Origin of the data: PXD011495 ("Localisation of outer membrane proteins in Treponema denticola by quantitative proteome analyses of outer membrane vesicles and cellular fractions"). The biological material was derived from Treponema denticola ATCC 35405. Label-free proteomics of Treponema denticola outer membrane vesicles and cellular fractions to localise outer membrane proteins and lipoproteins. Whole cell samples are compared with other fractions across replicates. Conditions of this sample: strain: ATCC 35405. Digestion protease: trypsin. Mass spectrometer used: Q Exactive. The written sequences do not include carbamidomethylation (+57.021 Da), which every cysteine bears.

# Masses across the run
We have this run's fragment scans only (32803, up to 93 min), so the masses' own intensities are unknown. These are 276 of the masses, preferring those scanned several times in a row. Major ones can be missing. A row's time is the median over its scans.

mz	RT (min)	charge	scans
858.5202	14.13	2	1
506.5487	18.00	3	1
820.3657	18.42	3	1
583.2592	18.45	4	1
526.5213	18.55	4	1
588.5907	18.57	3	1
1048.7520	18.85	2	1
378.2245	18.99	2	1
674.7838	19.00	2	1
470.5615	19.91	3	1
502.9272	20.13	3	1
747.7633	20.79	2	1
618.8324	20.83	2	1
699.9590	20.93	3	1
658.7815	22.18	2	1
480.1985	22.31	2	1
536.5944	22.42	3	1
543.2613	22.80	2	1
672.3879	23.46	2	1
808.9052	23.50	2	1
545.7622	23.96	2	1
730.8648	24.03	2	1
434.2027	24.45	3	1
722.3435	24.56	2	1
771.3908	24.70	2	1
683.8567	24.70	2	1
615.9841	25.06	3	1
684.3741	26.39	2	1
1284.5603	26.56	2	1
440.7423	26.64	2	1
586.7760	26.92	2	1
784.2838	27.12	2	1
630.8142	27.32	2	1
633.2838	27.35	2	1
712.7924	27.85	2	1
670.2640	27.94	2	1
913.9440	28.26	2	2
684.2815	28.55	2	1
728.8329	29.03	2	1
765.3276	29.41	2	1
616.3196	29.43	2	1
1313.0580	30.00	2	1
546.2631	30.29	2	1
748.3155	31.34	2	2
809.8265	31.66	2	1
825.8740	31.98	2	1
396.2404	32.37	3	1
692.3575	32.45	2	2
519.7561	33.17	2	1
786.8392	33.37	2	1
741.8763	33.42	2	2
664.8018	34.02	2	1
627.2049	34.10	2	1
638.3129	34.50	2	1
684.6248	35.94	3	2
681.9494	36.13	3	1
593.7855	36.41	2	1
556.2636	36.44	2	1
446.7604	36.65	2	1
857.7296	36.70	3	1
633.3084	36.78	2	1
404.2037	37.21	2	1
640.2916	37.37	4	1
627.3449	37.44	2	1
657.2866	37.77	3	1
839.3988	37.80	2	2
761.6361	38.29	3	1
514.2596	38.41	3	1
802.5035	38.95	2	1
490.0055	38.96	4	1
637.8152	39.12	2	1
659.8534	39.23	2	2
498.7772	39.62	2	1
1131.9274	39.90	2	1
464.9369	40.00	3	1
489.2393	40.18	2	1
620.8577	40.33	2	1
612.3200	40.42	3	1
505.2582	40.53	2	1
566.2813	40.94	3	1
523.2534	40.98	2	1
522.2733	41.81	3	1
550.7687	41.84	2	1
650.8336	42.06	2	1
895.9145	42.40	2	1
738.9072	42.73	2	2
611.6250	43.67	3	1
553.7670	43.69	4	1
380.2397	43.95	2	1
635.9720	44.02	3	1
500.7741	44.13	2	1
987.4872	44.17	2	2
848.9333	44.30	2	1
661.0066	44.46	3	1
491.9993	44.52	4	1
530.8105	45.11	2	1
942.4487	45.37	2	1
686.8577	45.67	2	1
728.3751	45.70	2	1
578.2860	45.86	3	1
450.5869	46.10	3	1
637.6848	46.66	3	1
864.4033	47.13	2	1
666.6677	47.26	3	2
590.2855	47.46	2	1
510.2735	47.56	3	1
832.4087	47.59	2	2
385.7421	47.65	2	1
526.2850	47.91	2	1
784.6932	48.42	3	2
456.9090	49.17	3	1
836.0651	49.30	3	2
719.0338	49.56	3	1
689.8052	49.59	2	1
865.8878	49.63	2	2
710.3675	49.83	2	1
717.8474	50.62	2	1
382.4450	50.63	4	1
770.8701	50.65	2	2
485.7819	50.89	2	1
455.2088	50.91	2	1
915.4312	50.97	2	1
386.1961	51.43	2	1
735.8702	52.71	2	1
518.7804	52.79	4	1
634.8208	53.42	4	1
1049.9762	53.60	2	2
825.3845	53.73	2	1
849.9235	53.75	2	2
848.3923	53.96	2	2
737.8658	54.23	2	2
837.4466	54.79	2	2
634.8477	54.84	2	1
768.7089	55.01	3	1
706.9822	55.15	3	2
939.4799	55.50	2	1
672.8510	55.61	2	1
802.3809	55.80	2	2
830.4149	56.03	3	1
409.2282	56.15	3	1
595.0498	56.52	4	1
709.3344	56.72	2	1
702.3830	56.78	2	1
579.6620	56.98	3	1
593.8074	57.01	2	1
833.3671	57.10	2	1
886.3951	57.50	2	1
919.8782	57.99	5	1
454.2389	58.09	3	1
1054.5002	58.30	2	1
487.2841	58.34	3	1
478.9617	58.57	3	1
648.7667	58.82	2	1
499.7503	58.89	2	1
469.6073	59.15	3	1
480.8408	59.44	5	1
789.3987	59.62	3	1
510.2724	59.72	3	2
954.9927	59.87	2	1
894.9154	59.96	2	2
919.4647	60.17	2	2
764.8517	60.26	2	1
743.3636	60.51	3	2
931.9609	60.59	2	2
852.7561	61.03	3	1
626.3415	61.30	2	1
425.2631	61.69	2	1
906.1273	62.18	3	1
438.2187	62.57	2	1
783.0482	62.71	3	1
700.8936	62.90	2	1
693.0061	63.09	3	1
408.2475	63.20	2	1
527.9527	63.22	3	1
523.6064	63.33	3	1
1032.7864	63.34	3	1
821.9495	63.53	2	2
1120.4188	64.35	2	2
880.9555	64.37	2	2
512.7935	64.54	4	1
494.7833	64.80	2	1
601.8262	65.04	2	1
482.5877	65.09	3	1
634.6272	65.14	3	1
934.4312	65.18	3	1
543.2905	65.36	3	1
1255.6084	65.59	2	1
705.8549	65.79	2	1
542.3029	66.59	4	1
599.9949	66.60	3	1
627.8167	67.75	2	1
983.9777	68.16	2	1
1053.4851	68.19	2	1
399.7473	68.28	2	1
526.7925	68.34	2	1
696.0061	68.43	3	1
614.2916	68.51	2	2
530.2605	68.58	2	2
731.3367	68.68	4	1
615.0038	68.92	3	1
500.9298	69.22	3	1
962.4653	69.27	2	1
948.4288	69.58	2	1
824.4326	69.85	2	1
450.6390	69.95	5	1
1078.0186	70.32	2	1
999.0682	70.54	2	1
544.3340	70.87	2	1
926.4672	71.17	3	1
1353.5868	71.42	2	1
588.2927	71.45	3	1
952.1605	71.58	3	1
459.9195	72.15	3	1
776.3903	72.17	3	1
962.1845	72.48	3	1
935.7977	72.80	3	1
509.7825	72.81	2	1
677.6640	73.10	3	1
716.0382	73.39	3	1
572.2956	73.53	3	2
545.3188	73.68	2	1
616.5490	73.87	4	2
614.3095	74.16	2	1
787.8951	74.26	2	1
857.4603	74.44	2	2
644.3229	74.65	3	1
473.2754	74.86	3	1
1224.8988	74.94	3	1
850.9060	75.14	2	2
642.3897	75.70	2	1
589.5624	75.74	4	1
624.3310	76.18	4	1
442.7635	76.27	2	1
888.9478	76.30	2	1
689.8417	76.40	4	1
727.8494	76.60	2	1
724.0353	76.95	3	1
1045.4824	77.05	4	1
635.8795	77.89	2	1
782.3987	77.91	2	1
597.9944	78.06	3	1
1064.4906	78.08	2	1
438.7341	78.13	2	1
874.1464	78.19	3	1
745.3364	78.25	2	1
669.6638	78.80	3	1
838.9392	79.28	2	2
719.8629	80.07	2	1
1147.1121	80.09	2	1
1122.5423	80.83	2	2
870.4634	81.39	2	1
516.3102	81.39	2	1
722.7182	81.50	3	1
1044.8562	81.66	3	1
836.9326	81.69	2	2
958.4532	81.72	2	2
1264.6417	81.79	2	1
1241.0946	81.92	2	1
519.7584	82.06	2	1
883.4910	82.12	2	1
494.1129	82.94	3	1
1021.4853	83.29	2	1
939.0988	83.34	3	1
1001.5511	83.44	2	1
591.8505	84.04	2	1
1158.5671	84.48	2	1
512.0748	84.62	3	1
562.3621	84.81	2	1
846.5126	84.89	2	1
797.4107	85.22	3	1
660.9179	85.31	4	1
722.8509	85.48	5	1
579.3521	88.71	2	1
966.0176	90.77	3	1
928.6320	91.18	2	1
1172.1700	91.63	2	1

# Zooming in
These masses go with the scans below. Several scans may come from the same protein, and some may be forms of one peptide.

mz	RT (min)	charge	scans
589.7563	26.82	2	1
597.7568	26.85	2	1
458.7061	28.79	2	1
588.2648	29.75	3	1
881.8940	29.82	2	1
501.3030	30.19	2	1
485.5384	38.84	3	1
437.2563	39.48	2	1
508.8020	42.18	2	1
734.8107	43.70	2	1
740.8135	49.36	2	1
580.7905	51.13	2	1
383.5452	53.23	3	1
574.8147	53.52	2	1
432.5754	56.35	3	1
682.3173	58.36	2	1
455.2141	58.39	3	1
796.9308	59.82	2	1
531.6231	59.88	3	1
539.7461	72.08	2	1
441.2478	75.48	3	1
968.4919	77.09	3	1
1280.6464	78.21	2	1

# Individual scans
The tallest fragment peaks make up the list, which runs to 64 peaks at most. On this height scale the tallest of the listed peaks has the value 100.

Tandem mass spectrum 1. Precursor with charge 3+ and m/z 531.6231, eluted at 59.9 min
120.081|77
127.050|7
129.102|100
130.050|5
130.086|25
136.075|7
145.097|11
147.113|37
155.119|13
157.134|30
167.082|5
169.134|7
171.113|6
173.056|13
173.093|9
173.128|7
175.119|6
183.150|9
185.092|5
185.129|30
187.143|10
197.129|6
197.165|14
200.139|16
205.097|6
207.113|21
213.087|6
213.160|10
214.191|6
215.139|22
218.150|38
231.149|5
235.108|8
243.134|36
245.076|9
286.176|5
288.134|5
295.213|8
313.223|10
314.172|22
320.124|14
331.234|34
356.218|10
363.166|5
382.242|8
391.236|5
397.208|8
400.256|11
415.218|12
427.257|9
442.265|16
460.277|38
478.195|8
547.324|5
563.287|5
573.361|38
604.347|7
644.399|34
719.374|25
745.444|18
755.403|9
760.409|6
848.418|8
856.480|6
Suggested sequence: KIASFGDETAIELAK
Certainty: 99%
Source protein: BON domain-containing protein (TDE_0009, Q73RS6)
Ion assignments: {"y1-H2O": 129.10, "Imm-F": 120.08, "y5": 573.36, "y2": 218.15, "y4": 460.28, "y1": 147.11, "internal IE": 243.13, "y3": 331.23, "y6": 644.40, "internal IA-CO": 157.13, "internal IA": 185.13, "b7": 719.37, "y1-NH3": 130.09, "internal AIE": 314.17, "internal IE-CO": 215.14, "internal SF-CO": 207.11, "y7": 745.44, "y4-H2O": 442.27, "y2-H2O": 200.14, "internal FGD": 320.12, "internal GD": 173.06, "internal ETAI": 415.22, "b4": 400.26, "internal TA-CO": 145.10, "internal IEL": 356.22, "b3": 313.22, "internal TA": 173.09, "internal AIEL": 427.26, "internal DE": 245.08, "b3-H2O": 295.21, "b4-H2O": 382.24, "internal SF": 235.11, "b8": 848.42, "b6": 604.35, "internal FG": 205.10, "y8-H2O": 856.48, "a2": 214.19, "b5": 547.32, "internal ASFG": 363.17, "internal TAI": 286.18}

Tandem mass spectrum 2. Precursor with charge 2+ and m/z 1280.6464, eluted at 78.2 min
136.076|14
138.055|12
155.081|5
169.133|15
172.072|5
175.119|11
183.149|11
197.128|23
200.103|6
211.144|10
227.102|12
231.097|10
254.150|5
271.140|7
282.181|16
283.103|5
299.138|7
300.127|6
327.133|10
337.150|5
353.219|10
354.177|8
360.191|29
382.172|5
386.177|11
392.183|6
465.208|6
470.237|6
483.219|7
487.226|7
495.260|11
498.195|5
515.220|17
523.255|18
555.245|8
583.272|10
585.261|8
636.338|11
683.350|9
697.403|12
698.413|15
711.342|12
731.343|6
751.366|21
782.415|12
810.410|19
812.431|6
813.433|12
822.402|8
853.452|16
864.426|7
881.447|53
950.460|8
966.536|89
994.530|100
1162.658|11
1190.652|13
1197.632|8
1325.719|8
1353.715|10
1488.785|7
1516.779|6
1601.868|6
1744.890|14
Suggested sequence: NDREPVVAIPVYYLDAQGNVTEP selected as M+1
Certainty: 90%
Source protein: Lipoprotein (TDE_2211, Q73KK7)
Ion assignments: {"b9": 994.53, "a9": 966.54, "b8": 881.45, "internal PVY": 360.19, "internal PVYYLD": 751.37, "b7": 810.41, "internal PVYY": 523.26, "b4": 515.22, "a8": 853.45, "internal AIP": 282.18, "Imm-Y": 136.08, "b15": 1744.89, "b11": 1190.65, "y2-H2O": 227.10, "a7": 782.42, "b6": 711.34, "a11": 1162.66, "internal PVYYL": 636.34, "b3": 386.18, "b12": 1353.72, "a6": 683.35, "a12": 1325.72, "internal YYLD": 555.25, "a4": 487.23, "a13": 1488.79, "b8-NH3": 864.43, "internal GNV": 271.14, "internal YLD": 392.18, "b13": 1516.78, "internal QGN": 300.13, "b4-NH3": 498.20}

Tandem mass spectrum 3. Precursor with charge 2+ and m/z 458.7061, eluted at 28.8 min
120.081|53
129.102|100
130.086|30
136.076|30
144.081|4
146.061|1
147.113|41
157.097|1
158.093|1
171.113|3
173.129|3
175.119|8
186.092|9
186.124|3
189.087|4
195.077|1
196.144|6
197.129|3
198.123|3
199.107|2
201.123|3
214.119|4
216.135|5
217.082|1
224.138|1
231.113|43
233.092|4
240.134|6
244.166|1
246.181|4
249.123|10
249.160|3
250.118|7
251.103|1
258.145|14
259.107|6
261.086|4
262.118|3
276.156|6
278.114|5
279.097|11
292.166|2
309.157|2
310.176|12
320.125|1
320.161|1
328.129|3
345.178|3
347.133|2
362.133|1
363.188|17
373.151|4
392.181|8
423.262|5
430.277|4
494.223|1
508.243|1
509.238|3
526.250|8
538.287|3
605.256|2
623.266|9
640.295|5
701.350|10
Suggested sequence: EFNYSEK
Certainty: 99%
Source protein: BON domain-containing protein (TDE_0009, Q73RS6)
Ion assignments: {"y1-H2O": 129.10, "Imm-F": 120.08, "y1": 147.11, "y1-NH3": 130.09, "Imm-Y": 136.08, "y3": 363.19, "y2-H2O": 258.15, "a2": 249.12, "y5-NH3": 623.27, "y4": 526.25, "internal NY-CO": 250.12, "y2": 276.16, "b2-H2O": 259.11, "internal NY": 278.11, "y5": 640.30, "internal SE-CO": 189.09, "b3-H2O": 373.15, "internal YS-H2O": 233.09, "y3-H2O": 345.18, "internal FN": 262.12, "y4-H2O": 508.24, "internal SE": 217.08, "internal YS": 251.10}

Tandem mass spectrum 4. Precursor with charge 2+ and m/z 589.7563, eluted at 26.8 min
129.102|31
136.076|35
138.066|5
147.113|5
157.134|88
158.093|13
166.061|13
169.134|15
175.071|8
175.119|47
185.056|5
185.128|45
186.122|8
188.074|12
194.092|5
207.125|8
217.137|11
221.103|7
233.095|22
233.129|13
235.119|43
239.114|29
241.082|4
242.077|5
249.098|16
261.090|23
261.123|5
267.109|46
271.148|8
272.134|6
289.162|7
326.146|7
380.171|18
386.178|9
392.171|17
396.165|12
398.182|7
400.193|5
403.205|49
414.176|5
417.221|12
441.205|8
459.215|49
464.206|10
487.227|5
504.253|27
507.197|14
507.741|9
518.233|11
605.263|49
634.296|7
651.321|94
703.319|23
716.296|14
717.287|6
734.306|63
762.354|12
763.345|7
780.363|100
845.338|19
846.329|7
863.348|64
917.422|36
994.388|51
Suggested sequence: ALMEESDNNR
Certainty: 99%
Source protein: BON domain-containing protein (TDE_0009, Q73RS6)
Ion assignments: {"a2": 157.13, "y7": 863.35, "y6": 734.31, "y8": 994.39, "y5": 605.26, "y3": 403.21, "y1": 175.12, "b2": 185.13, "y7-H2O": 845.34, "y6-H2O": 716.30, "y1-NH3": 158.09, "y4": 518.23, "y3-NH3": 386.18, "y7-NH3": 846.33, "y2": 289.16, "y2-NH3": 272.13}
Likely co-fragmented peptide: YPHEFSGGQR/2 at m/z 589.27, with b2 261.12, b3 398.18, y4 417.22, y5 504.25, y6 651.32, y7 780.36, y8 917.42

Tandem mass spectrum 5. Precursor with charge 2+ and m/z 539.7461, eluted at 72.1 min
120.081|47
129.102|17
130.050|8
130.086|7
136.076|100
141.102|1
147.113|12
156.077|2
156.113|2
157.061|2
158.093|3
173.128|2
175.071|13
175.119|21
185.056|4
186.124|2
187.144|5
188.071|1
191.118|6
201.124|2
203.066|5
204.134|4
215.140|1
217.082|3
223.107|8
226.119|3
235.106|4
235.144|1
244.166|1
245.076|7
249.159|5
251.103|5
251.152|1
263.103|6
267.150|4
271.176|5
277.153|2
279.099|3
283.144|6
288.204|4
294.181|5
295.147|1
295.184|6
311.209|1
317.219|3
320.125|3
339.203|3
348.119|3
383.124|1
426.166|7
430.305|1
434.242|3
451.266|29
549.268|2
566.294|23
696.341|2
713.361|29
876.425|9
Suggested sequence: DSYFDYLR
Certainty: 99%
Source protein: BON domain-containing protein (TDE_0009, Q73RS6)
Ion assignments: {"Imm-Y": 136.08, "Imm-F": 120.08, "y5": 713.36, "y3": 451.27, "y4": 566.29, "y1": 175.12, "a2": 175.07, "y6": 876.43, "internal SY-CO": 223.11, "internal YFD": 426.17, "internal FD": 263.10, "y2-NH3": 271.18, "internal SY": 251.10, "internal YL-CO": 249.16, "b2": 203.07, "internal FD-CO": 235.11, "b2-H2O": 185.06, "y2": 288.20, "internal DY": 279.10, "y1-NH3": 158.09, "y3-NH3": 434.24, "b3-H2O": 348.12, "y4-NH3": 549.27, "internal YL": 277.15, "y5-NH3": 696.34}

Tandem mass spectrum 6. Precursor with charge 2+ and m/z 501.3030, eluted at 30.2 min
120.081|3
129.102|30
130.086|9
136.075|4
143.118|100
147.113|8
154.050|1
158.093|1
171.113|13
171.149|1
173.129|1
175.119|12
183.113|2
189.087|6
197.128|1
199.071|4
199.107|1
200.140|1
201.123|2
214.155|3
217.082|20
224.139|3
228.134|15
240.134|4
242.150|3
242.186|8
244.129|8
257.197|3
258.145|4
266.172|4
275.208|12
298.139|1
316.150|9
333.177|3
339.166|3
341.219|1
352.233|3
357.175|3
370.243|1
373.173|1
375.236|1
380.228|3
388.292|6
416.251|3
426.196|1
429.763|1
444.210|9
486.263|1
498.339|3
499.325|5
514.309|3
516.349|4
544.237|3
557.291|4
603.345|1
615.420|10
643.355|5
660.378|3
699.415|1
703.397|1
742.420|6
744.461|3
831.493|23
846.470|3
Suggested sequence: GISEVQLKK
Certainty: 99%
Source protein: BON domain-containing protein (TDE_0009, Q73RS6)
Ion assignments: {"a2": 143.12, "y1-H2O": 129.10, "y7": 831.49, "internal SE": 217.08, "internal VQ": 228.13, "b2": 171.11, "y2": 275.21, "y5": 615.42, "internal SEVQ": 444.21, "internal SEV": 316.15, "y1-NH3": 130.09, "internal LK": 242.19, "y1": 147.11, "y3": 388.29, "internal SE-CO": 189.09, "y4-NH3": 499.33, "b3-H2O": 240.13, "y4": 516.35, "internal SE-H2O": 199.07, "b3": 258.15, "internal EVQ-H2O": 339.17, "y7(2+)": 416.25, "y4-H2O": 498.34, "internal QL": 242.15, "y6": 744.46, "internal QL-CO": 214.16, "y2-H2O": 257.20, "internal EVQ": 357.18, "internal IS-H2O": 183.11, "internal IS": 201.12, "internal VQL": 341.22, "internal VQ-CO": 200.14, "internal IS-CO": 173.13, "internal QLK": 370.24, "internal SEV-H2O": 298.14}

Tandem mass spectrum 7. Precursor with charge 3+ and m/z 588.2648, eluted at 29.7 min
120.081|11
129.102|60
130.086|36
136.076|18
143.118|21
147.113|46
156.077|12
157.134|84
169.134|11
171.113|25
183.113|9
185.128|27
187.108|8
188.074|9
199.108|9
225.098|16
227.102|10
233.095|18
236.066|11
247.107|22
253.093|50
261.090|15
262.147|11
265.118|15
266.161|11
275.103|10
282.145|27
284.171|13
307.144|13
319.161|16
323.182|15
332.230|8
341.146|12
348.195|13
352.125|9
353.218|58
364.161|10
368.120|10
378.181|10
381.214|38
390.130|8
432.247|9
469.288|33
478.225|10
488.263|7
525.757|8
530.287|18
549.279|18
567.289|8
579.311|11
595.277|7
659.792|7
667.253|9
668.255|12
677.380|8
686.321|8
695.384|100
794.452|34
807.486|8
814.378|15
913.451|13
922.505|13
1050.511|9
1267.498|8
Suggested sequence: ALMEESDNNRDGFHK
Certainty: 90%
Source protein: BON domain-containing protein (TDE_0009, Q73RS6)
Ion assignments: {"a2": 157.13, "y1-H2O": 129.10, "y1": 147.11, "y1-NH3": 130.09, "b2": 185.13, "y2": 284.17, "y2-H2O": 266.16, "Imm-F": 120.08, "y10(2+)": 595.28, "y11(2+)": 659.79, "y4": 488.26}
Likely co-fragmented peptide: LGSPENIHVQAHSESR/3 at m/z 587.63, with b2 171.11, y4 478.23, y6 686.32, y7 814.38, y8 913.45, y9 1050.51

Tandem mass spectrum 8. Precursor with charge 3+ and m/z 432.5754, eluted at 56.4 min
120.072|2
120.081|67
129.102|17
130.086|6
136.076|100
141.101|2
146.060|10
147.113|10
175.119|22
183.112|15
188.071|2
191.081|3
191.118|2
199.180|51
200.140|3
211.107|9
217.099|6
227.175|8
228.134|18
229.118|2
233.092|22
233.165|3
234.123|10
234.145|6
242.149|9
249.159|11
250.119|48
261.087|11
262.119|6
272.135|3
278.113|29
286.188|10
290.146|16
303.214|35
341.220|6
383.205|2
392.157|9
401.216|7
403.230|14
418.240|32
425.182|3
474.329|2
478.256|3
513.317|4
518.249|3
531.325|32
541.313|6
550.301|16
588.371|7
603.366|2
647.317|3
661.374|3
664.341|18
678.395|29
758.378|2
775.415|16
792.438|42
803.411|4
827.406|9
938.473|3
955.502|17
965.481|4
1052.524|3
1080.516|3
Suggested sequence: LLNYNFIDRK
Certainty: 99%
Source protein: BON domain-containing protein (TDE_0009, Q73RS6)
Ion assignments: {"Imm-Y": 136.08, "Imm-F": 120.08, "a2": 199.18, "internal NY-CO": 250.12, "y6": 792.44, "y2": 303.21, "y3": 418.24, "y4": 531.33, "internal NY": 278.11, "y5": 678.40, "internal LN": 228.13, "y1-H2O": 129.10, "y7": 955.50, "y6-NH3": 775.42, "y1": 147.11, "internal NF-CO": 234.12, "y2-NH3": 286.19, "internal NYN": 392.16, "b2": 227.18, "y3-NH3": 401.22, "internal NF": 262.12, "b3": 341.22, "y1-NH3": 130.09, "y4-H2O": 513.32, "y8-NH3": 1052.52, "y5-NH3": 661.37, "y7-NH3": 938.47, "internal DR": 272.14, "internal YNF": 425.18, "y7(2+)": 478.26, "internal LN-CO": 200.14, "internal ID": 229.12}

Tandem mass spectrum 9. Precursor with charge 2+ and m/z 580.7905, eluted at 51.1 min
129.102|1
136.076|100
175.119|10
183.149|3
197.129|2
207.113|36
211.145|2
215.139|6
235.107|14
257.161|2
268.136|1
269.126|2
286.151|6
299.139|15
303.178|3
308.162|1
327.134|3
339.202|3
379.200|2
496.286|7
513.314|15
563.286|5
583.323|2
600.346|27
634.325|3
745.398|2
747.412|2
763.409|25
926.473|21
Suggested sequence: AYYYSPLQR
Certainty: 99%
Source protein: Lipoprotein (TDE_2211, Q73KK7)
Ion assignments: {"Imm-Y": 136.08, "a2": 207.11, "y5": 600.35, "y6": 763.41, "y7": 926.47, "internal YY-CO": 299.14, "y4": 513.31, "b2": 235.11, "y1": 175.12, "y4-NH3": 496.29, "y2-NH3": 286.15, "internal PLQ": 339.20, "internal YY": 327.13, "internal PL-CO": 183.15, "y2": 303.18, "y5-NH3": 583.32, "internal PL": 211.15, "y4(2+)": 257.16, "y6-H2O": 745.40}
Likely co-fragmented peptide: EITALAPSTMK/2 at m/z 581.32, with y3 379.20, y5 563.29, y6 634.33, y7 747.41

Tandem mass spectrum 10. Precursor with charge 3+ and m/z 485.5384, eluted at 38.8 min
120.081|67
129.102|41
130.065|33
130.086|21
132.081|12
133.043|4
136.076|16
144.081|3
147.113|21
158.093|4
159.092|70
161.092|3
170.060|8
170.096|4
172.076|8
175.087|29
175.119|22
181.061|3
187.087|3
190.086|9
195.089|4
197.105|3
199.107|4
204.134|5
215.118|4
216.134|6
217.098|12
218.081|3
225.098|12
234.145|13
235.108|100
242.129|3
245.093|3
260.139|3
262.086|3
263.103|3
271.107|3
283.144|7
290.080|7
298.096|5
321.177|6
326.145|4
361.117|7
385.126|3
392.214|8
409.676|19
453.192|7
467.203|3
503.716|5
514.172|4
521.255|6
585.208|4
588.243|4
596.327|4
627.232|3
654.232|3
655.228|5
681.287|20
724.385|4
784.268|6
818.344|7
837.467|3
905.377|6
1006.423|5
Suggested sequence: DFWTSHCEASSK
Certainty: 99%
Source protein: Lipoprotein (TDE_2211, Q73KK7)
Ion assignments: {"a2": 235.11, "Imm-W": 159.09, "Imm-F": 120.08, "y1-H2O": 129.10, "y1-NH3": 130.09, "y1": 147.11, "y6": 681.29, "y7(2+)": 409.68, "y2": 234.15, "internal SH": 225.10, "y4": 392.21, "internal CEA": 361.12, "y8(2+)": 453.19, "y7": 818.34, "internal CE": 290.08, "y5": 521.26, "y8": 905.38, "y3": 321.18, "y2-H2O": 216.13, "y9(2+)": 503.72, "internal HC": 298.10, "y9": 1006.42, "y10-NH3(2+)": 588.24, "internal SHCE": 514.17, "internal TSH": 326.15, "Imm-C(cam)": 133.04, "y3(2+)": 161.09, "b2-H2O": 245.09, "internal SH-CO": 197.11, "b2": 263.10, "internal SHC": 385.13, "internal CE-CO": 262.09}

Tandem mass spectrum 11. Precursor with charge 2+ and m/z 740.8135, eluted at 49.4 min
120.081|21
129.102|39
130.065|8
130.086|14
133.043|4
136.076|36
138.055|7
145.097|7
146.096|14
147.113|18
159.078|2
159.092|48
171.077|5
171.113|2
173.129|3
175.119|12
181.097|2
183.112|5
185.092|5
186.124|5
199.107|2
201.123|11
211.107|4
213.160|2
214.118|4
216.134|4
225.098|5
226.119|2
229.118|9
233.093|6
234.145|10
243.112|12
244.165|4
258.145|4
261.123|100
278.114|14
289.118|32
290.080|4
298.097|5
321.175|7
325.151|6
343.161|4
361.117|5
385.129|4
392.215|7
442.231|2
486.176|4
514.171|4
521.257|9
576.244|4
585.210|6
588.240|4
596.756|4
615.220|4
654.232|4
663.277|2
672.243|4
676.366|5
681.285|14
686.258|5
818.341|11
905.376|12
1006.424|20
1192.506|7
Relative to scan 10, the neutral mass is about 26.02 Da heavier. Shared peaks include that scan's y2, y3, y4, y5, y6, y7, y8 and y9. Shifted by that mass: that scan's b2 to 289.12.
Suggested sequence: [Delta:H(2)C(2)]-DFWTSHCEASSK
Certainty: 85%
Source protein: Lipoprotein (TDE_2211, Q73KK7)
Ion assignments: {"a2": 261.12, "Imm-W": 159.09, "y1-H2O": 129.10, "b2": 289.12, "Imm-F": 120.08, "y9": 1006.42, "y1": 147.11, "y6": 681.29, "y1-NH3": 130.09, "y8": 905.38, "y7": 818.34, "y2": 234.15, "y5": 521.26, "y4": 392.22, "y3": 321.18, "y10": 1192.51, "internal HC": 298.10, "internal SH": 225.10, "internal CEA": 361.12, "Imm-C(cam)": 133.04, "internal CE": 290.08, "y10-NH3(2+)": 588.24, "b4": 576.24, "internal TSHC": 486.18, "y10(2+)": 596.76, "y2-H2O": 216.13, "internal SHCE": 514.17, "internal SHC": 385.13, "b5": 663.28}

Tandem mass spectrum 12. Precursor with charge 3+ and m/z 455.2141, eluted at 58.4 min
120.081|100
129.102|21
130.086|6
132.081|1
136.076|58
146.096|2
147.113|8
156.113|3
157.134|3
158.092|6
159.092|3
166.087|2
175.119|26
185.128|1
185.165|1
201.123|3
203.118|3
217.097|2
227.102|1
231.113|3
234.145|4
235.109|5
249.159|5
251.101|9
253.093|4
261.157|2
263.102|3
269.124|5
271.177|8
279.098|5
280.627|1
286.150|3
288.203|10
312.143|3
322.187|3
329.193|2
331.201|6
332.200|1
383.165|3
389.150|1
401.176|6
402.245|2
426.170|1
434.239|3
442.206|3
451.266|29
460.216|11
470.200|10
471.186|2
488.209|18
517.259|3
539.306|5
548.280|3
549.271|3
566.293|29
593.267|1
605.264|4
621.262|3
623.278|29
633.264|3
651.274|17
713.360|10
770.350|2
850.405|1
Relative to scan 5, the neutral mass is about 285.14 Da heavier. Recurring here: scan 5's y1, y2, y3, y4 and y5. Shifted by that mass: scan 5's b2 to 488.21 (b4 here).
Suggested sequence: ERDSYFDYLR
Certainty: 99%
Source protein: BON domain-containing protein (TDE_0009, Q73RS6)
Ion assignments: {"Imm-F": 120.08, "Imm-Y": 136.08, "y4": 566.29, "y3": 451.27, "a5": 623.28, "y1": 175.12, "b4": 488.21, "b5": 651.27, "a4": 460.22, "y2": 288.20, "y5": 713.36, "b4-H2O": 470.20, "internal SY": 251.10, "y2-NH3": 271.18, "y1-NH3": 158.09, "b3": 401.18, "internal DY": 279.10, "b2-NH3": 269.12, "internal FD-CO": 235.11, "b2": 286.15, "internal FD": 263.10, "b5-H2O": 633.26, "y4-H2O": 548.28, "y4-NH3": 549.27, "y3-NH3": 434.24, "b3-H2O": 383.17, "b4-NH3": 471.19}

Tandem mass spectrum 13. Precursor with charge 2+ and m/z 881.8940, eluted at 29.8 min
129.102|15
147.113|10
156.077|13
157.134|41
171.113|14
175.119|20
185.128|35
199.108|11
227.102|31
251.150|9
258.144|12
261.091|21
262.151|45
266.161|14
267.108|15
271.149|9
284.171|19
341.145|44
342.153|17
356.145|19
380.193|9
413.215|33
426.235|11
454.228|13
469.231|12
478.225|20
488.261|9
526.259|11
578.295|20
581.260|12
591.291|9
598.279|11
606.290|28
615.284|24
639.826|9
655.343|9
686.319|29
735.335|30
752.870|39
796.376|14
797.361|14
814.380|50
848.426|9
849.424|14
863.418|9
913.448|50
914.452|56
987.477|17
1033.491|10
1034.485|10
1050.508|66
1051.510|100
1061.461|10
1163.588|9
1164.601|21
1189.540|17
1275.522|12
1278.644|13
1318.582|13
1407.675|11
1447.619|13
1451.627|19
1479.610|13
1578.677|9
Same neutral mass as scan 7, at another charge and at about the same time. Shared peaks include scan 7's b2, y1, y2 and y4.
Suggested sequence: ALMEESDNNRDGFHK
Certainty: 99%
Source protein: BON domain-containing protein (TDE_0009, Q73RS6)
Ion assignments: {"a2": 157.13, "b2": 185.13, "y2": 284.17, "a13": 1451.63, "y10": 1189.54, "y8": 987.48, "y1-H2O": 129.10, "y2-H2O": 266.16, "y12": 1447.62, "y11": 1318.58, "b13": 1479.61, "b11": 1275.52, "y1": 147.11, "y4": 488.26, "y13": 1578.68}
Likely co-fragmented peptide: LGSPENIHVQAHSESR/2 at m/z 880.94, with b2 171.11, y1 175.12, b3 258.14, y2 262.15, y4 478.23, b6 598.28, y5 615.28, y6 686.32, y7 814.38, b8 848.43, y8 913.45, y9 1050.51, y10 1163.59

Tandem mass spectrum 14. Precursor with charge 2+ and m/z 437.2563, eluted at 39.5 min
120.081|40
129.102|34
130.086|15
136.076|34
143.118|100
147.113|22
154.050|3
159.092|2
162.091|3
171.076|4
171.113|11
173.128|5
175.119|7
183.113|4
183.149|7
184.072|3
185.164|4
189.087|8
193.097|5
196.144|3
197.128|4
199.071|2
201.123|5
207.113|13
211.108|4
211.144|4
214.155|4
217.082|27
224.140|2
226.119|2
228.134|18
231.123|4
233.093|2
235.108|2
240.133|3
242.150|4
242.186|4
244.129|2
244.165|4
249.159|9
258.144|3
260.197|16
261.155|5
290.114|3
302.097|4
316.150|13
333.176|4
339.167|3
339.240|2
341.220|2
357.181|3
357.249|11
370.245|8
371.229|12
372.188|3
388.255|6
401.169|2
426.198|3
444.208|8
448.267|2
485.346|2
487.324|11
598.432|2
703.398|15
Against scan 6, the neutral mass is about 128.09 Da lighter. The peaks in common include that scan's b2, b3 and y1. Moved by the same mass: that scan's y3 to 260.20 (y2 here), y4 to 388.26 (y3 here), y5 to 487.32 (y4 here), y7 to 703.40 (y6 here).
Suggested sequence: GISEVQLK
Certainty: 99%
Source protein: BON domain-containing protein (TDE_0009, Q73RS6)
Ion assignments: {"a2": 143.12, "y1-H2O": 129.10, "y1": 147.11, "y2": 260.20, "y1-NH3": 130.09, "y6": 703.40, "internal SEV": 316.15, "y3-NH3": 371.23, "b2": 171.11, "y4": 487.32, "internal SEVQ": 444.21, "y3-H2O": 370.25, "y3": 388.26, "y4(2+)": 244.17, "y2-H2O": 242.19, "b3": 258.14, "b3-H2O": 240.13, "internal VQL": 341.22}

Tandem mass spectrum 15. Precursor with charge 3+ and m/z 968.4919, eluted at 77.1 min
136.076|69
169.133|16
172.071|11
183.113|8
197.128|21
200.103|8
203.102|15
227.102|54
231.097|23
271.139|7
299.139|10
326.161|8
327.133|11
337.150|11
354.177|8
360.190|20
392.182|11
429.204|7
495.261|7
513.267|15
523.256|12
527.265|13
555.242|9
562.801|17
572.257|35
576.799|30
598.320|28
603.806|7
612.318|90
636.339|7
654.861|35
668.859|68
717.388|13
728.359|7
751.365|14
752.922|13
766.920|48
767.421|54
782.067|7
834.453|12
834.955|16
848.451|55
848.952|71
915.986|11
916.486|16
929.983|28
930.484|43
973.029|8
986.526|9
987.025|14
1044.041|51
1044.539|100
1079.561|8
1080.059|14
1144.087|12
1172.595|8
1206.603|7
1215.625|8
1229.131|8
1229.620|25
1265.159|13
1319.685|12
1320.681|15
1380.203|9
Suggested sequence: WRNDREPVVAIPVYYLDAQGNVTEP selected as M+2
Certainty: 80%
Close rivals: WRNDREPVVAIPVYYLDAQ[Deamidated]GNVTEP selected as M+1 [15%]
Source protein: Lipoprotein (TDE_2211, Q73KK7)
Ion assignments, assuming the first: {"b17(2+) iso1": 1044.54, "b10(2+)": 612.32, "b14(2+) iso1": 848.95, "Imm-Y": 136.08, "b11(2+)": 668.86, "b14(2+)": 848.45, "b13(2+) iso1": 767.42, "y2-H2O": 227.10, "b17(2+)": 1044.04, "b13(2+)": 766.92, "b15(2+) iso1": 930.48, "b4": 572.26, "b9(2+)": 576.80, "b15(2+)": 929.98, "internal TE": 231.10, "internal PV": 197.13, "internal PVY": 360.19, "internal PV-CO": 169.13, "internal TE-CO": 203.10, "b11-NH3 iso1": 1320.68, "b16(2+) iso1": 987.03, "b18(2+) iso1": 1080.06, "internal PVYYLD": 751.37, "b8(2+)": 527.27, "b12(2+)": 717.39, "b11-NH3": 1319.69, "internal PVYY": 523.26, "internal YLD": 392.18, "internal YY": 327.13, "internal GN": 172.07, "internal YY-CO": 299.14, "b16(2+)": 986.53, "internal YYLD": 555.24, "b21(2+)": 1229.13, "internal AQ": 200.10, "b2-NH3": 326.16, "b18(2+)": 1079.56, "b5": 728.36, "b10-NH3": 1206.60, "b10-NH3(2+)": 603.81, "internal PVYYL": 636.34, "b6(2+)": 429.20, "internal GNV": 271.14}

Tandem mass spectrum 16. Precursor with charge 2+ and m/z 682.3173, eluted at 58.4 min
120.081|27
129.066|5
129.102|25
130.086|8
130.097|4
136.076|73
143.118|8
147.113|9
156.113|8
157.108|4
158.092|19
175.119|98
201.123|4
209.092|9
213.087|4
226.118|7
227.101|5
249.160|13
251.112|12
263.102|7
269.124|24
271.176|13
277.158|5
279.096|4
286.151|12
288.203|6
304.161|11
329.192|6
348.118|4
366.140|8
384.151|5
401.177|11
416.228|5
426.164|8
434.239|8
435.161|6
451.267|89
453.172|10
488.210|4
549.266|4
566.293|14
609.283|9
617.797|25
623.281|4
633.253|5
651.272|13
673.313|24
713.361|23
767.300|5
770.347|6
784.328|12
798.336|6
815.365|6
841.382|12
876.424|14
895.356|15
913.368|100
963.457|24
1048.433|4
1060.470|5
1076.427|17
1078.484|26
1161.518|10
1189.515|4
Same neutral mass as scan 12, in a different charge state and at about the same time. Recurring here: scan 12's b3, b4, b5, y1, y2, y3, y4 and y5.
Suggested sequence: ERDSYFDYLR
Certainty: 99%
Source protein: BON domain-containing protein (TDE_0009, Q73RS6)
Ion assignments: {"b7": 913.37, "y1": 175.12, "y3": 451.27, "Imm-Y": 136.08, "Imm-F": 120.08, "y8": 1078.48, "y9(2+)": 617.80, "b2-NH3": 269.12, "parent-H2O(2+)": 673.31, "y7": 963.46, "y5": 713.36, "y1-NH3": 158.09, "b8": 1076.43, "b7-H2O": 895.36, "y6": 876.42, "y4": 566.29, "b5": 651.27, "y2-NH3": 271.18, "b2": 286.15, "b3": 401.18, "a9": 1161.52, "y9-NH3(2+)": 609.28, "y3-NH3": 434.24, "internal YFD": 426.16, "internal FD": 263.10, "y2": 288.20, "a6": 770.35, "b6": 798.34, "b3-NH3": 384.15, "y8-H2O": 1060.47, "a5": 623.28, "y1-H2O": 157.11, "b9": 1189.52, "b4": 488.21, "y4-NH3": 549.27, "a8": 1048.43, "internal DY": 279.10}

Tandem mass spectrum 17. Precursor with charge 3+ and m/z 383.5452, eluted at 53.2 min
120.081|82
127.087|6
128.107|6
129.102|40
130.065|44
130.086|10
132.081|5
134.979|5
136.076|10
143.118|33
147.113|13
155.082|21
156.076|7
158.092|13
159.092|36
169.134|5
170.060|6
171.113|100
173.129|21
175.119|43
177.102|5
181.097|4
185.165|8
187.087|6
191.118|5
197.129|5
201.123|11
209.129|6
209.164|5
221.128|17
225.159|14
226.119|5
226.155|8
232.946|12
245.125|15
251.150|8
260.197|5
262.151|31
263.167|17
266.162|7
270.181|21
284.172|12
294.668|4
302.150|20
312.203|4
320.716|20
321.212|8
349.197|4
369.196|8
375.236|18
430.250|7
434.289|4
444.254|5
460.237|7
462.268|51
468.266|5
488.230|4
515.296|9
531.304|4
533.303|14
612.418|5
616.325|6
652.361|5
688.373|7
Suggested sequence: KPGFWASLSR
Certainty: 99%
Source protein: BON domain-containing protein (TDE_0009, Q73RS6)
Ion assignments: {"Imm-F": 120.08, "y4": 462.27, "y1": 175.12, "Imm-W": 159.09, "y2": 262.15, "internal PGF": 302.15, "y3": 375.24, "y2-NH3": 245.13, "y5": 533.30, "y1-NH3": 158.09, "y5-H2O": 515.30, "b2": 226.16, "b5": 616.33, "b2-NH3": 209.13, "y4-H2O": 444.25, "internal PGFW": 488.23}

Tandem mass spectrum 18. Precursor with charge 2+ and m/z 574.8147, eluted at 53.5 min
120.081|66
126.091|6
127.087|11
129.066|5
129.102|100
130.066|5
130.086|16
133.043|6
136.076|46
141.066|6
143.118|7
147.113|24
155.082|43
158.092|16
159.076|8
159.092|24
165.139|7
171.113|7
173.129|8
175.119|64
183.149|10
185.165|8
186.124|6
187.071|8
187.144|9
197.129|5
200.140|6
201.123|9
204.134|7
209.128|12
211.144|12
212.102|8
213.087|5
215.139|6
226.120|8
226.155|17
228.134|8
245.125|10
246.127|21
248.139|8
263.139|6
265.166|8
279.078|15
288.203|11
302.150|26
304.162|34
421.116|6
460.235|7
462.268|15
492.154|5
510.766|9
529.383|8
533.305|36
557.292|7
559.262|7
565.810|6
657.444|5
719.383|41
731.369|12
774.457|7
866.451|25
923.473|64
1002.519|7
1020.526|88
Same neutral mass as scan 17, in a different charge state and at about the same time. Recurring here: scan 17's b2, y1, y4 and y5.
Suggested sequence: KPGFWASLSR
Certainty: 99%
Source protein: BON domain-containing protein (TDE_0009, Q73RS6)
Ion assignments: {"y9": 1020.53, "Imm-F": 120.08, "y8": 923.47, "y1": 175.12, "internal PG": 155.08, "y6": 719.38, "y5": 533.31, "internal PGF": 302.15, "y7": 866.45, "Imm-W": 159.09, "b2": 226.16, "y1-NH3": 158.09, "y4": 462.27, "b2-NH3": 209.13, "internal PG-CO": 127.09, "y2-NH3": 245.13, "y9(2+)": 510.77, "internal SL": 201.12, "internal SL-CO": 173.13, "internal AS": 159.08, "b3-H2O": 265.17, "y9-H2O": 1002.52, "internal PGFWA": 559.26, "internal AS-H2O": 141.07, "parent-H2O(2+)": 565.81}

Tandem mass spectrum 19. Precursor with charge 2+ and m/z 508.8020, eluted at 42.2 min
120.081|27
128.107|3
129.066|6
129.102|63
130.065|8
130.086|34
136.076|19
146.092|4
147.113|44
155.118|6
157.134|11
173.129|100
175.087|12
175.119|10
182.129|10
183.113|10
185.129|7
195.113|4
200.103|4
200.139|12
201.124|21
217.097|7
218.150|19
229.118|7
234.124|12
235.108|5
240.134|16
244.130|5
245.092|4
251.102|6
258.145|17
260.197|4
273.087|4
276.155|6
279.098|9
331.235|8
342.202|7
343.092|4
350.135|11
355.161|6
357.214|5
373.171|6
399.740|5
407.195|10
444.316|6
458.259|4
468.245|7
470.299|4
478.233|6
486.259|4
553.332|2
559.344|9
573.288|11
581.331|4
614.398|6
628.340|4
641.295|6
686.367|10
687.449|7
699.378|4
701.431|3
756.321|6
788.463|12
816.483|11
Suggested sequence: SLEKDLLAK
Certainty: 99%
Source protein: BON domain-containing protein (TDE_0009, Q73RS6)
Ion assignments: {"a2": 173.13, "y1-H2O": 129.10, "y1": 147.11, "y1-NH3": 130.09, "b2": 201.12, "y2": 218.15, "internal EK": 258.15, "internal EK-H2O": 240.13, "y2-H2O": 200.14, "b5": 573.29, "y7": 816.48, "internal LA-CO": 157.13, "b2-H2O": 183.11, "b6": 686.37, "y5": 559.34, "y3": 331.24, "internal DLL": 342.20, "internal LA": 185.13, "y6": 687.45, "internal DL": 229.12, "internal EKD-H2O": 355.16, "y4": 444.32, "internal EKD": 373.17, "y7-H2O(2+)": 399.74, "internal KD": 244.13, "internal KDL": 357.21, "internal KDLL": 470.30, "internal LEKD": 486.26, "b4": 458.26}
Likely co-fragmented peptide: NFDYAMEK/2 at m/z 509.22, with y2 276.16, y3 407.20, y4 478.23, y5 641.30, y6 756.32

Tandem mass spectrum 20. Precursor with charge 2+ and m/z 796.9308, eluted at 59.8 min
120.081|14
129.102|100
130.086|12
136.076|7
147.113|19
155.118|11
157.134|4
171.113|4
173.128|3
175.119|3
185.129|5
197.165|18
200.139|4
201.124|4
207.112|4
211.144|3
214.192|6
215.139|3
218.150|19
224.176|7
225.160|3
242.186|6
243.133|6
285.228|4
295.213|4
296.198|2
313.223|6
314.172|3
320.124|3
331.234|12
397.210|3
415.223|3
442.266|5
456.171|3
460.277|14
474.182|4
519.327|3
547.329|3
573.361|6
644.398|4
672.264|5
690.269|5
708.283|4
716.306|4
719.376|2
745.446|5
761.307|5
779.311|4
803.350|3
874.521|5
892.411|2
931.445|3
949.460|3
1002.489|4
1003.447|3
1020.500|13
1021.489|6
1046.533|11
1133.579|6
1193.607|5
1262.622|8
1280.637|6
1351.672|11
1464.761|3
Same neutral mass as scan 1, at another charge and at about the same time. Recurring here: scan 1's b7, y1, y2, y3, y4, y5, y6 and y7.
Suggested sequence: KIASFGDETAIELAK
Certainty: 99%
Source protein: BON domain-containing protein (TDE_0009, Q73RS6)
Ion assignments: {"y1-H2O": 129.10, "y2": 218.15, "y1": 147.11, "Imm-F": 120.08, "y4": 460.28, "b10": 1020.50, "y1-NH3": 130.09, "y3": 331.23, "y13": 1351.67, "y10": 1046.53, "b12": 1262.62, "b2-H2O": 224.18, "internal IE": 243.13, "b2": 242.19, "y5": 573.36, "b3": 313.22, "y12": 1280.64, "a2": 214.19, "b11": 1133.58, "y11": 1193.61, "y7": 745.45, "internal IA": 185.13, "y4-H2O": 442.27, "b3-H2O": 295.21, "y2-H2O": 200.14, "internal IA-CO": 157.13, "a3": 285.23, "y6": 644.40, "b10-H2O": 1002.49, "y2-NH3": 201.12, "b9": 949.46, "internal IE-CO": 215.14, "internal AIE": 314.17, "b2-NH3": 225.16, "a5": 519.33, "internal FGD": 320.12, "y14": 1464.76, "b9-H2O": 931.45, "b5": 547.33, "b7": 719.38, "b3-NH3": 296.20}

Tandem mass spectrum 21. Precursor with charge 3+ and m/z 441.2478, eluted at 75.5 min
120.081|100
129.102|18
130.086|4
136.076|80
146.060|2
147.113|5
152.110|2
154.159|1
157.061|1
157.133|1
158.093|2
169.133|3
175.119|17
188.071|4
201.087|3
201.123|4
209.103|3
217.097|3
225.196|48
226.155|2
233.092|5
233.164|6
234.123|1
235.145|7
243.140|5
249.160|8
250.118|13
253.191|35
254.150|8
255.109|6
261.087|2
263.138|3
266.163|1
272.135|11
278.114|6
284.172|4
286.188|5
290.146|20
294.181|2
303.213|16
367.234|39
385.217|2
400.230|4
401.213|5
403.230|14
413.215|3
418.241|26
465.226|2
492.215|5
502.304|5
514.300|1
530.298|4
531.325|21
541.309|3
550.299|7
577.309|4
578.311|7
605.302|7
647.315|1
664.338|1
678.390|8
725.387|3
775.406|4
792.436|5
Relative to scan 8, this peptide measures about 26.02 Da heavier. The peaks in common include that scan's y1, y2, y3, y4, y5 and y6. Shifted by that mass: that scan's b2 to 253.19, b3 to 367.23.
Suggested sequence: [Delta:H(2)C(2)]-LLNYNFIDRK
Certainty: 90%
Source protein: BON domain-containing protein (TDE_0009, Q73RS6)
Ion assignments: {"Imm-F": 120.08, "Imm-Y": 136.08, "a2": 225.20, "b3": 367.23, "b2": 253.19, "y3": 418.24, "y4": 531.33, "y1-H2O": 129.10, "y2": 303.21, "internal NY-CO": 250.12, "internal DR": 272.14, "y5": 678.39, "internal NY": 278.11, "y3-NH3": 401.21, "y1": 147.11, "y6": 792.44, "y2-NH3": 286.19, "a4": 502.30, "y1-NH3": 130.09, "y6-NH3": 775.41, "y3-H2O": 400.23, "b4": 530.30, "y2(2+)": 152.11, "internal IDR": 385.22, "y4(2+)": 266.16, "y4-NH3": 514.30}

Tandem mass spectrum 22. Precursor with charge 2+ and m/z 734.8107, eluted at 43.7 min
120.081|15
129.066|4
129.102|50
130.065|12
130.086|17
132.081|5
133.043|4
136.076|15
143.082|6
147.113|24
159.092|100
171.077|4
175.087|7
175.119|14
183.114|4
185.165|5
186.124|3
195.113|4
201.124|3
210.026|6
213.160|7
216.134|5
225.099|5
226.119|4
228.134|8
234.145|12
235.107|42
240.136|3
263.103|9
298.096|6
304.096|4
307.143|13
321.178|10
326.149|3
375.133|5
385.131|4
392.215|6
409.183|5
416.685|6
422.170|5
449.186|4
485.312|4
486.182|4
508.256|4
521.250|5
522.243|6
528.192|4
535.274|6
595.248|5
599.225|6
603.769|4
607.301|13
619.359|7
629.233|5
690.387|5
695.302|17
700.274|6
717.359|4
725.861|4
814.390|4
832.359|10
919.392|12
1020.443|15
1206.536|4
Against scan 10, this peptide measures about 14.01 Da heavier. The peaks in common include that scan's b2, y1, y2, y3 and y4. Shifted by that mass, divided by the ion's charge: scan 10's y5 to 535.27, y6 to 695.30, y7 to 832.36, y7(2+) to 416.69, y8 to 919.39.
Suggested sequence: DFWTSHCE[Methyl]ASSK
Certainty: 90%
Source protein: Lipoprotein (TDE_2211, Q73KK7)
Ion assignments: {"Imm-W": 159.09, "y1-H2O": 129.10, "a2": 235.11, "y1": 147.11, "y6": 695.30, "y1-NH3": 130.09, "y9": 1020.44, "Imm-F": 120.08, "y2": 234.15, "y8": 919.39, "y7": 832.36, "y3": 321.18, "b2": 263.10, "y7(2+)": 416.69, "internal HC": 298.10, "y5": 535.27, "y4": 392.22, "internal SH": 225.10, "y10-NH3(2+)": 595.25, "internal CE[Methyl]A": 375.13, "y2-H2O": 216.13, "internal SHC": 385.13, "y10(2+)": 603.77, "internal CE[Methyl]": 304.10, "internal SHCE[Methyl]": 528.19, "y10": 1206.54, "Imm-C(cam)": 133.04, "b3": 449.19, "internal TSH": 326.15}

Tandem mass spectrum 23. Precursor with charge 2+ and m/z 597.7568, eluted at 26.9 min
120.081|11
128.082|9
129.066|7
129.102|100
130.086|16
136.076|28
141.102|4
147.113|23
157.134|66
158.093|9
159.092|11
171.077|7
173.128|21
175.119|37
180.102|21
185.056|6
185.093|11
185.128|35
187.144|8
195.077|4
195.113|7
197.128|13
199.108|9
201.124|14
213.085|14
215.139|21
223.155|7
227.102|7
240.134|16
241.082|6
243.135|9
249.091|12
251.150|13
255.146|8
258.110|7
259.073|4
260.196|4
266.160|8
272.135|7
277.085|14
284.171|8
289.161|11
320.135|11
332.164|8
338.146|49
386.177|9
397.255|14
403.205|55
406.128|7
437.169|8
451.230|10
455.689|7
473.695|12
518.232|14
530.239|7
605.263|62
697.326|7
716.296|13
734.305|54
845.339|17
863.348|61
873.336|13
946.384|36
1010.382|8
Relative to scan 4, the neutral mass is about 16.00 Da heavier. Shared peaks include scan 4's b2, y1, y2, y3, y4, y5, y6 and y7. Shifted by that mass: scan 4's y8 to 1010.38.
Suggested sequence: ALM[Oxidation]EESDNNR
Certainty: 99%
Source protein: BON domain-containing protein (TDE_0009, Q73RS6)
Ion assignments: {"a2": 157.13, "y5": 605.26, "y7": 863.35, "y3": 403.21, "y6": 734.31, "y1": 175.12, "y8-CH4SO": 946.38, "b2": 185.13, "y7-H2O": 845.34, "y4": 518.23, "internal M[Oxidation]E": 277.09, "y6-H2O": 716.30, "internal M[Oxidation]E-CO": 249.09, "y2": 289.16, "y3-NH3": 386.18, "y1-NH3": 158.09, "y8": 1010.38, "b3": 332.16, "y2-NH3": 272.14, "internal M[Oxidation]EE": 406.13, "internal M[Oxidation]E-H2O": 259.07}

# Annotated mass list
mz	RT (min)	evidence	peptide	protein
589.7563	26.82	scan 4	ALMEESDNNR	BON domain-containing protein (Q73RS6)
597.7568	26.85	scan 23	ALM[Oxidation]EESDNNR	BON domain-containing protein (Q73RS6)
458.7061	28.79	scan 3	EFNYSEK	BON domain-containing protein (Q73RS6)
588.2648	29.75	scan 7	ALMEESDNNRDGFHK	BON domain-containing protein (Q73RS6)
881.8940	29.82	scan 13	ALMEESDNNRDGFHK	BON domain-containing protein (Q73RS6)
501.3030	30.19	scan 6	GISEVQLKK	BON domain-containing protein (Q73RS6)
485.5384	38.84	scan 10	DFWTSHCEASSK	Lipoprotein (Q73KK7)
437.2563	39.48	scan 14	GISEVQLK	BON domain-containing protein (Q73RS6)
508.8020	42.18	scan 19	SLEKDLLAK	BON domain-containing protein (Q73RS6)
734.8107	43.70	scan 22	DFWTSHCE[Methyl]ASSK	Lipoprotein (Q73KK7)
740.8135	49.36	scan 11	[Delta:H(2)C(2)]-DFWTSHCEASSK	Lipoprotein (Q73KK7)
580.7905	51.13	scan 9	AYYYSPLQR	Lipoprotein (Q73KK7)
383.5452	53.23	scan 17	KPGFWASLSR	BON domain-containing protein (Q73RS6)
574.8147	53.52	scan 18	KPGFWASLSR	BON domain-containing protein (Q73RS6)
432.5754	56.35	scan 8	LLNYNFIDRK	BON domain-containing protein (Q73RS6)
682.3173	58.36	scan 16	ERDSYFDYLR	BON domain-containing protein (Q73RS6)
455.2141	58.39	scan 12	ERDSYFDYLR	BON domain-containing protein (Q73RS6)
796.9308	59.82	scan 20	KIASFGDETAIELAK	BON domain-containing protein (Q73RS6)
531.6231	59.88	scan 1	KIASFGDETAIELAK	BON domain-containing protein (Q73RS6)
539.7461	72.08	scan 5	DSYFDYLR	BON domain-containing protein (Q73RS6)
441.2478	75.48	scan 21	[Delta:H(2)C(2)]-LLNYNFIDRK	BON domain-containing protein (Q73RS6)
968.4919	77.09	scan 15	WRNDREPVVAIPVYYLDAQGNVTEP selected as M+2 (uncertain)	Lipoprotein (Q73KK7)
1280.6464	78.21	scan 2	NDREPVVAIPVYYLDAQGNVTEP selected as M+1	Lipoprotein (Q73KK7)

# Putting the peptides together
- Scans 1, 3, 4, 5, 6, 7, 8, 12, 13, 14, 16, 17, 18, 19, 20, 21 and 23: 11 peptides of BON domain-containing protein (TDE_0009, Q73RS6). These scans cover residues 9-51, 56-75, 123-129 and 133-147 of its 273 residues.
- Scans 2, 9, 10, 11, 15 and 22: 4 peptides of Lipoprotein (TDE_2211, Q73KK7). These scans cover residues 149-169 and 175-199 of its 199 residues.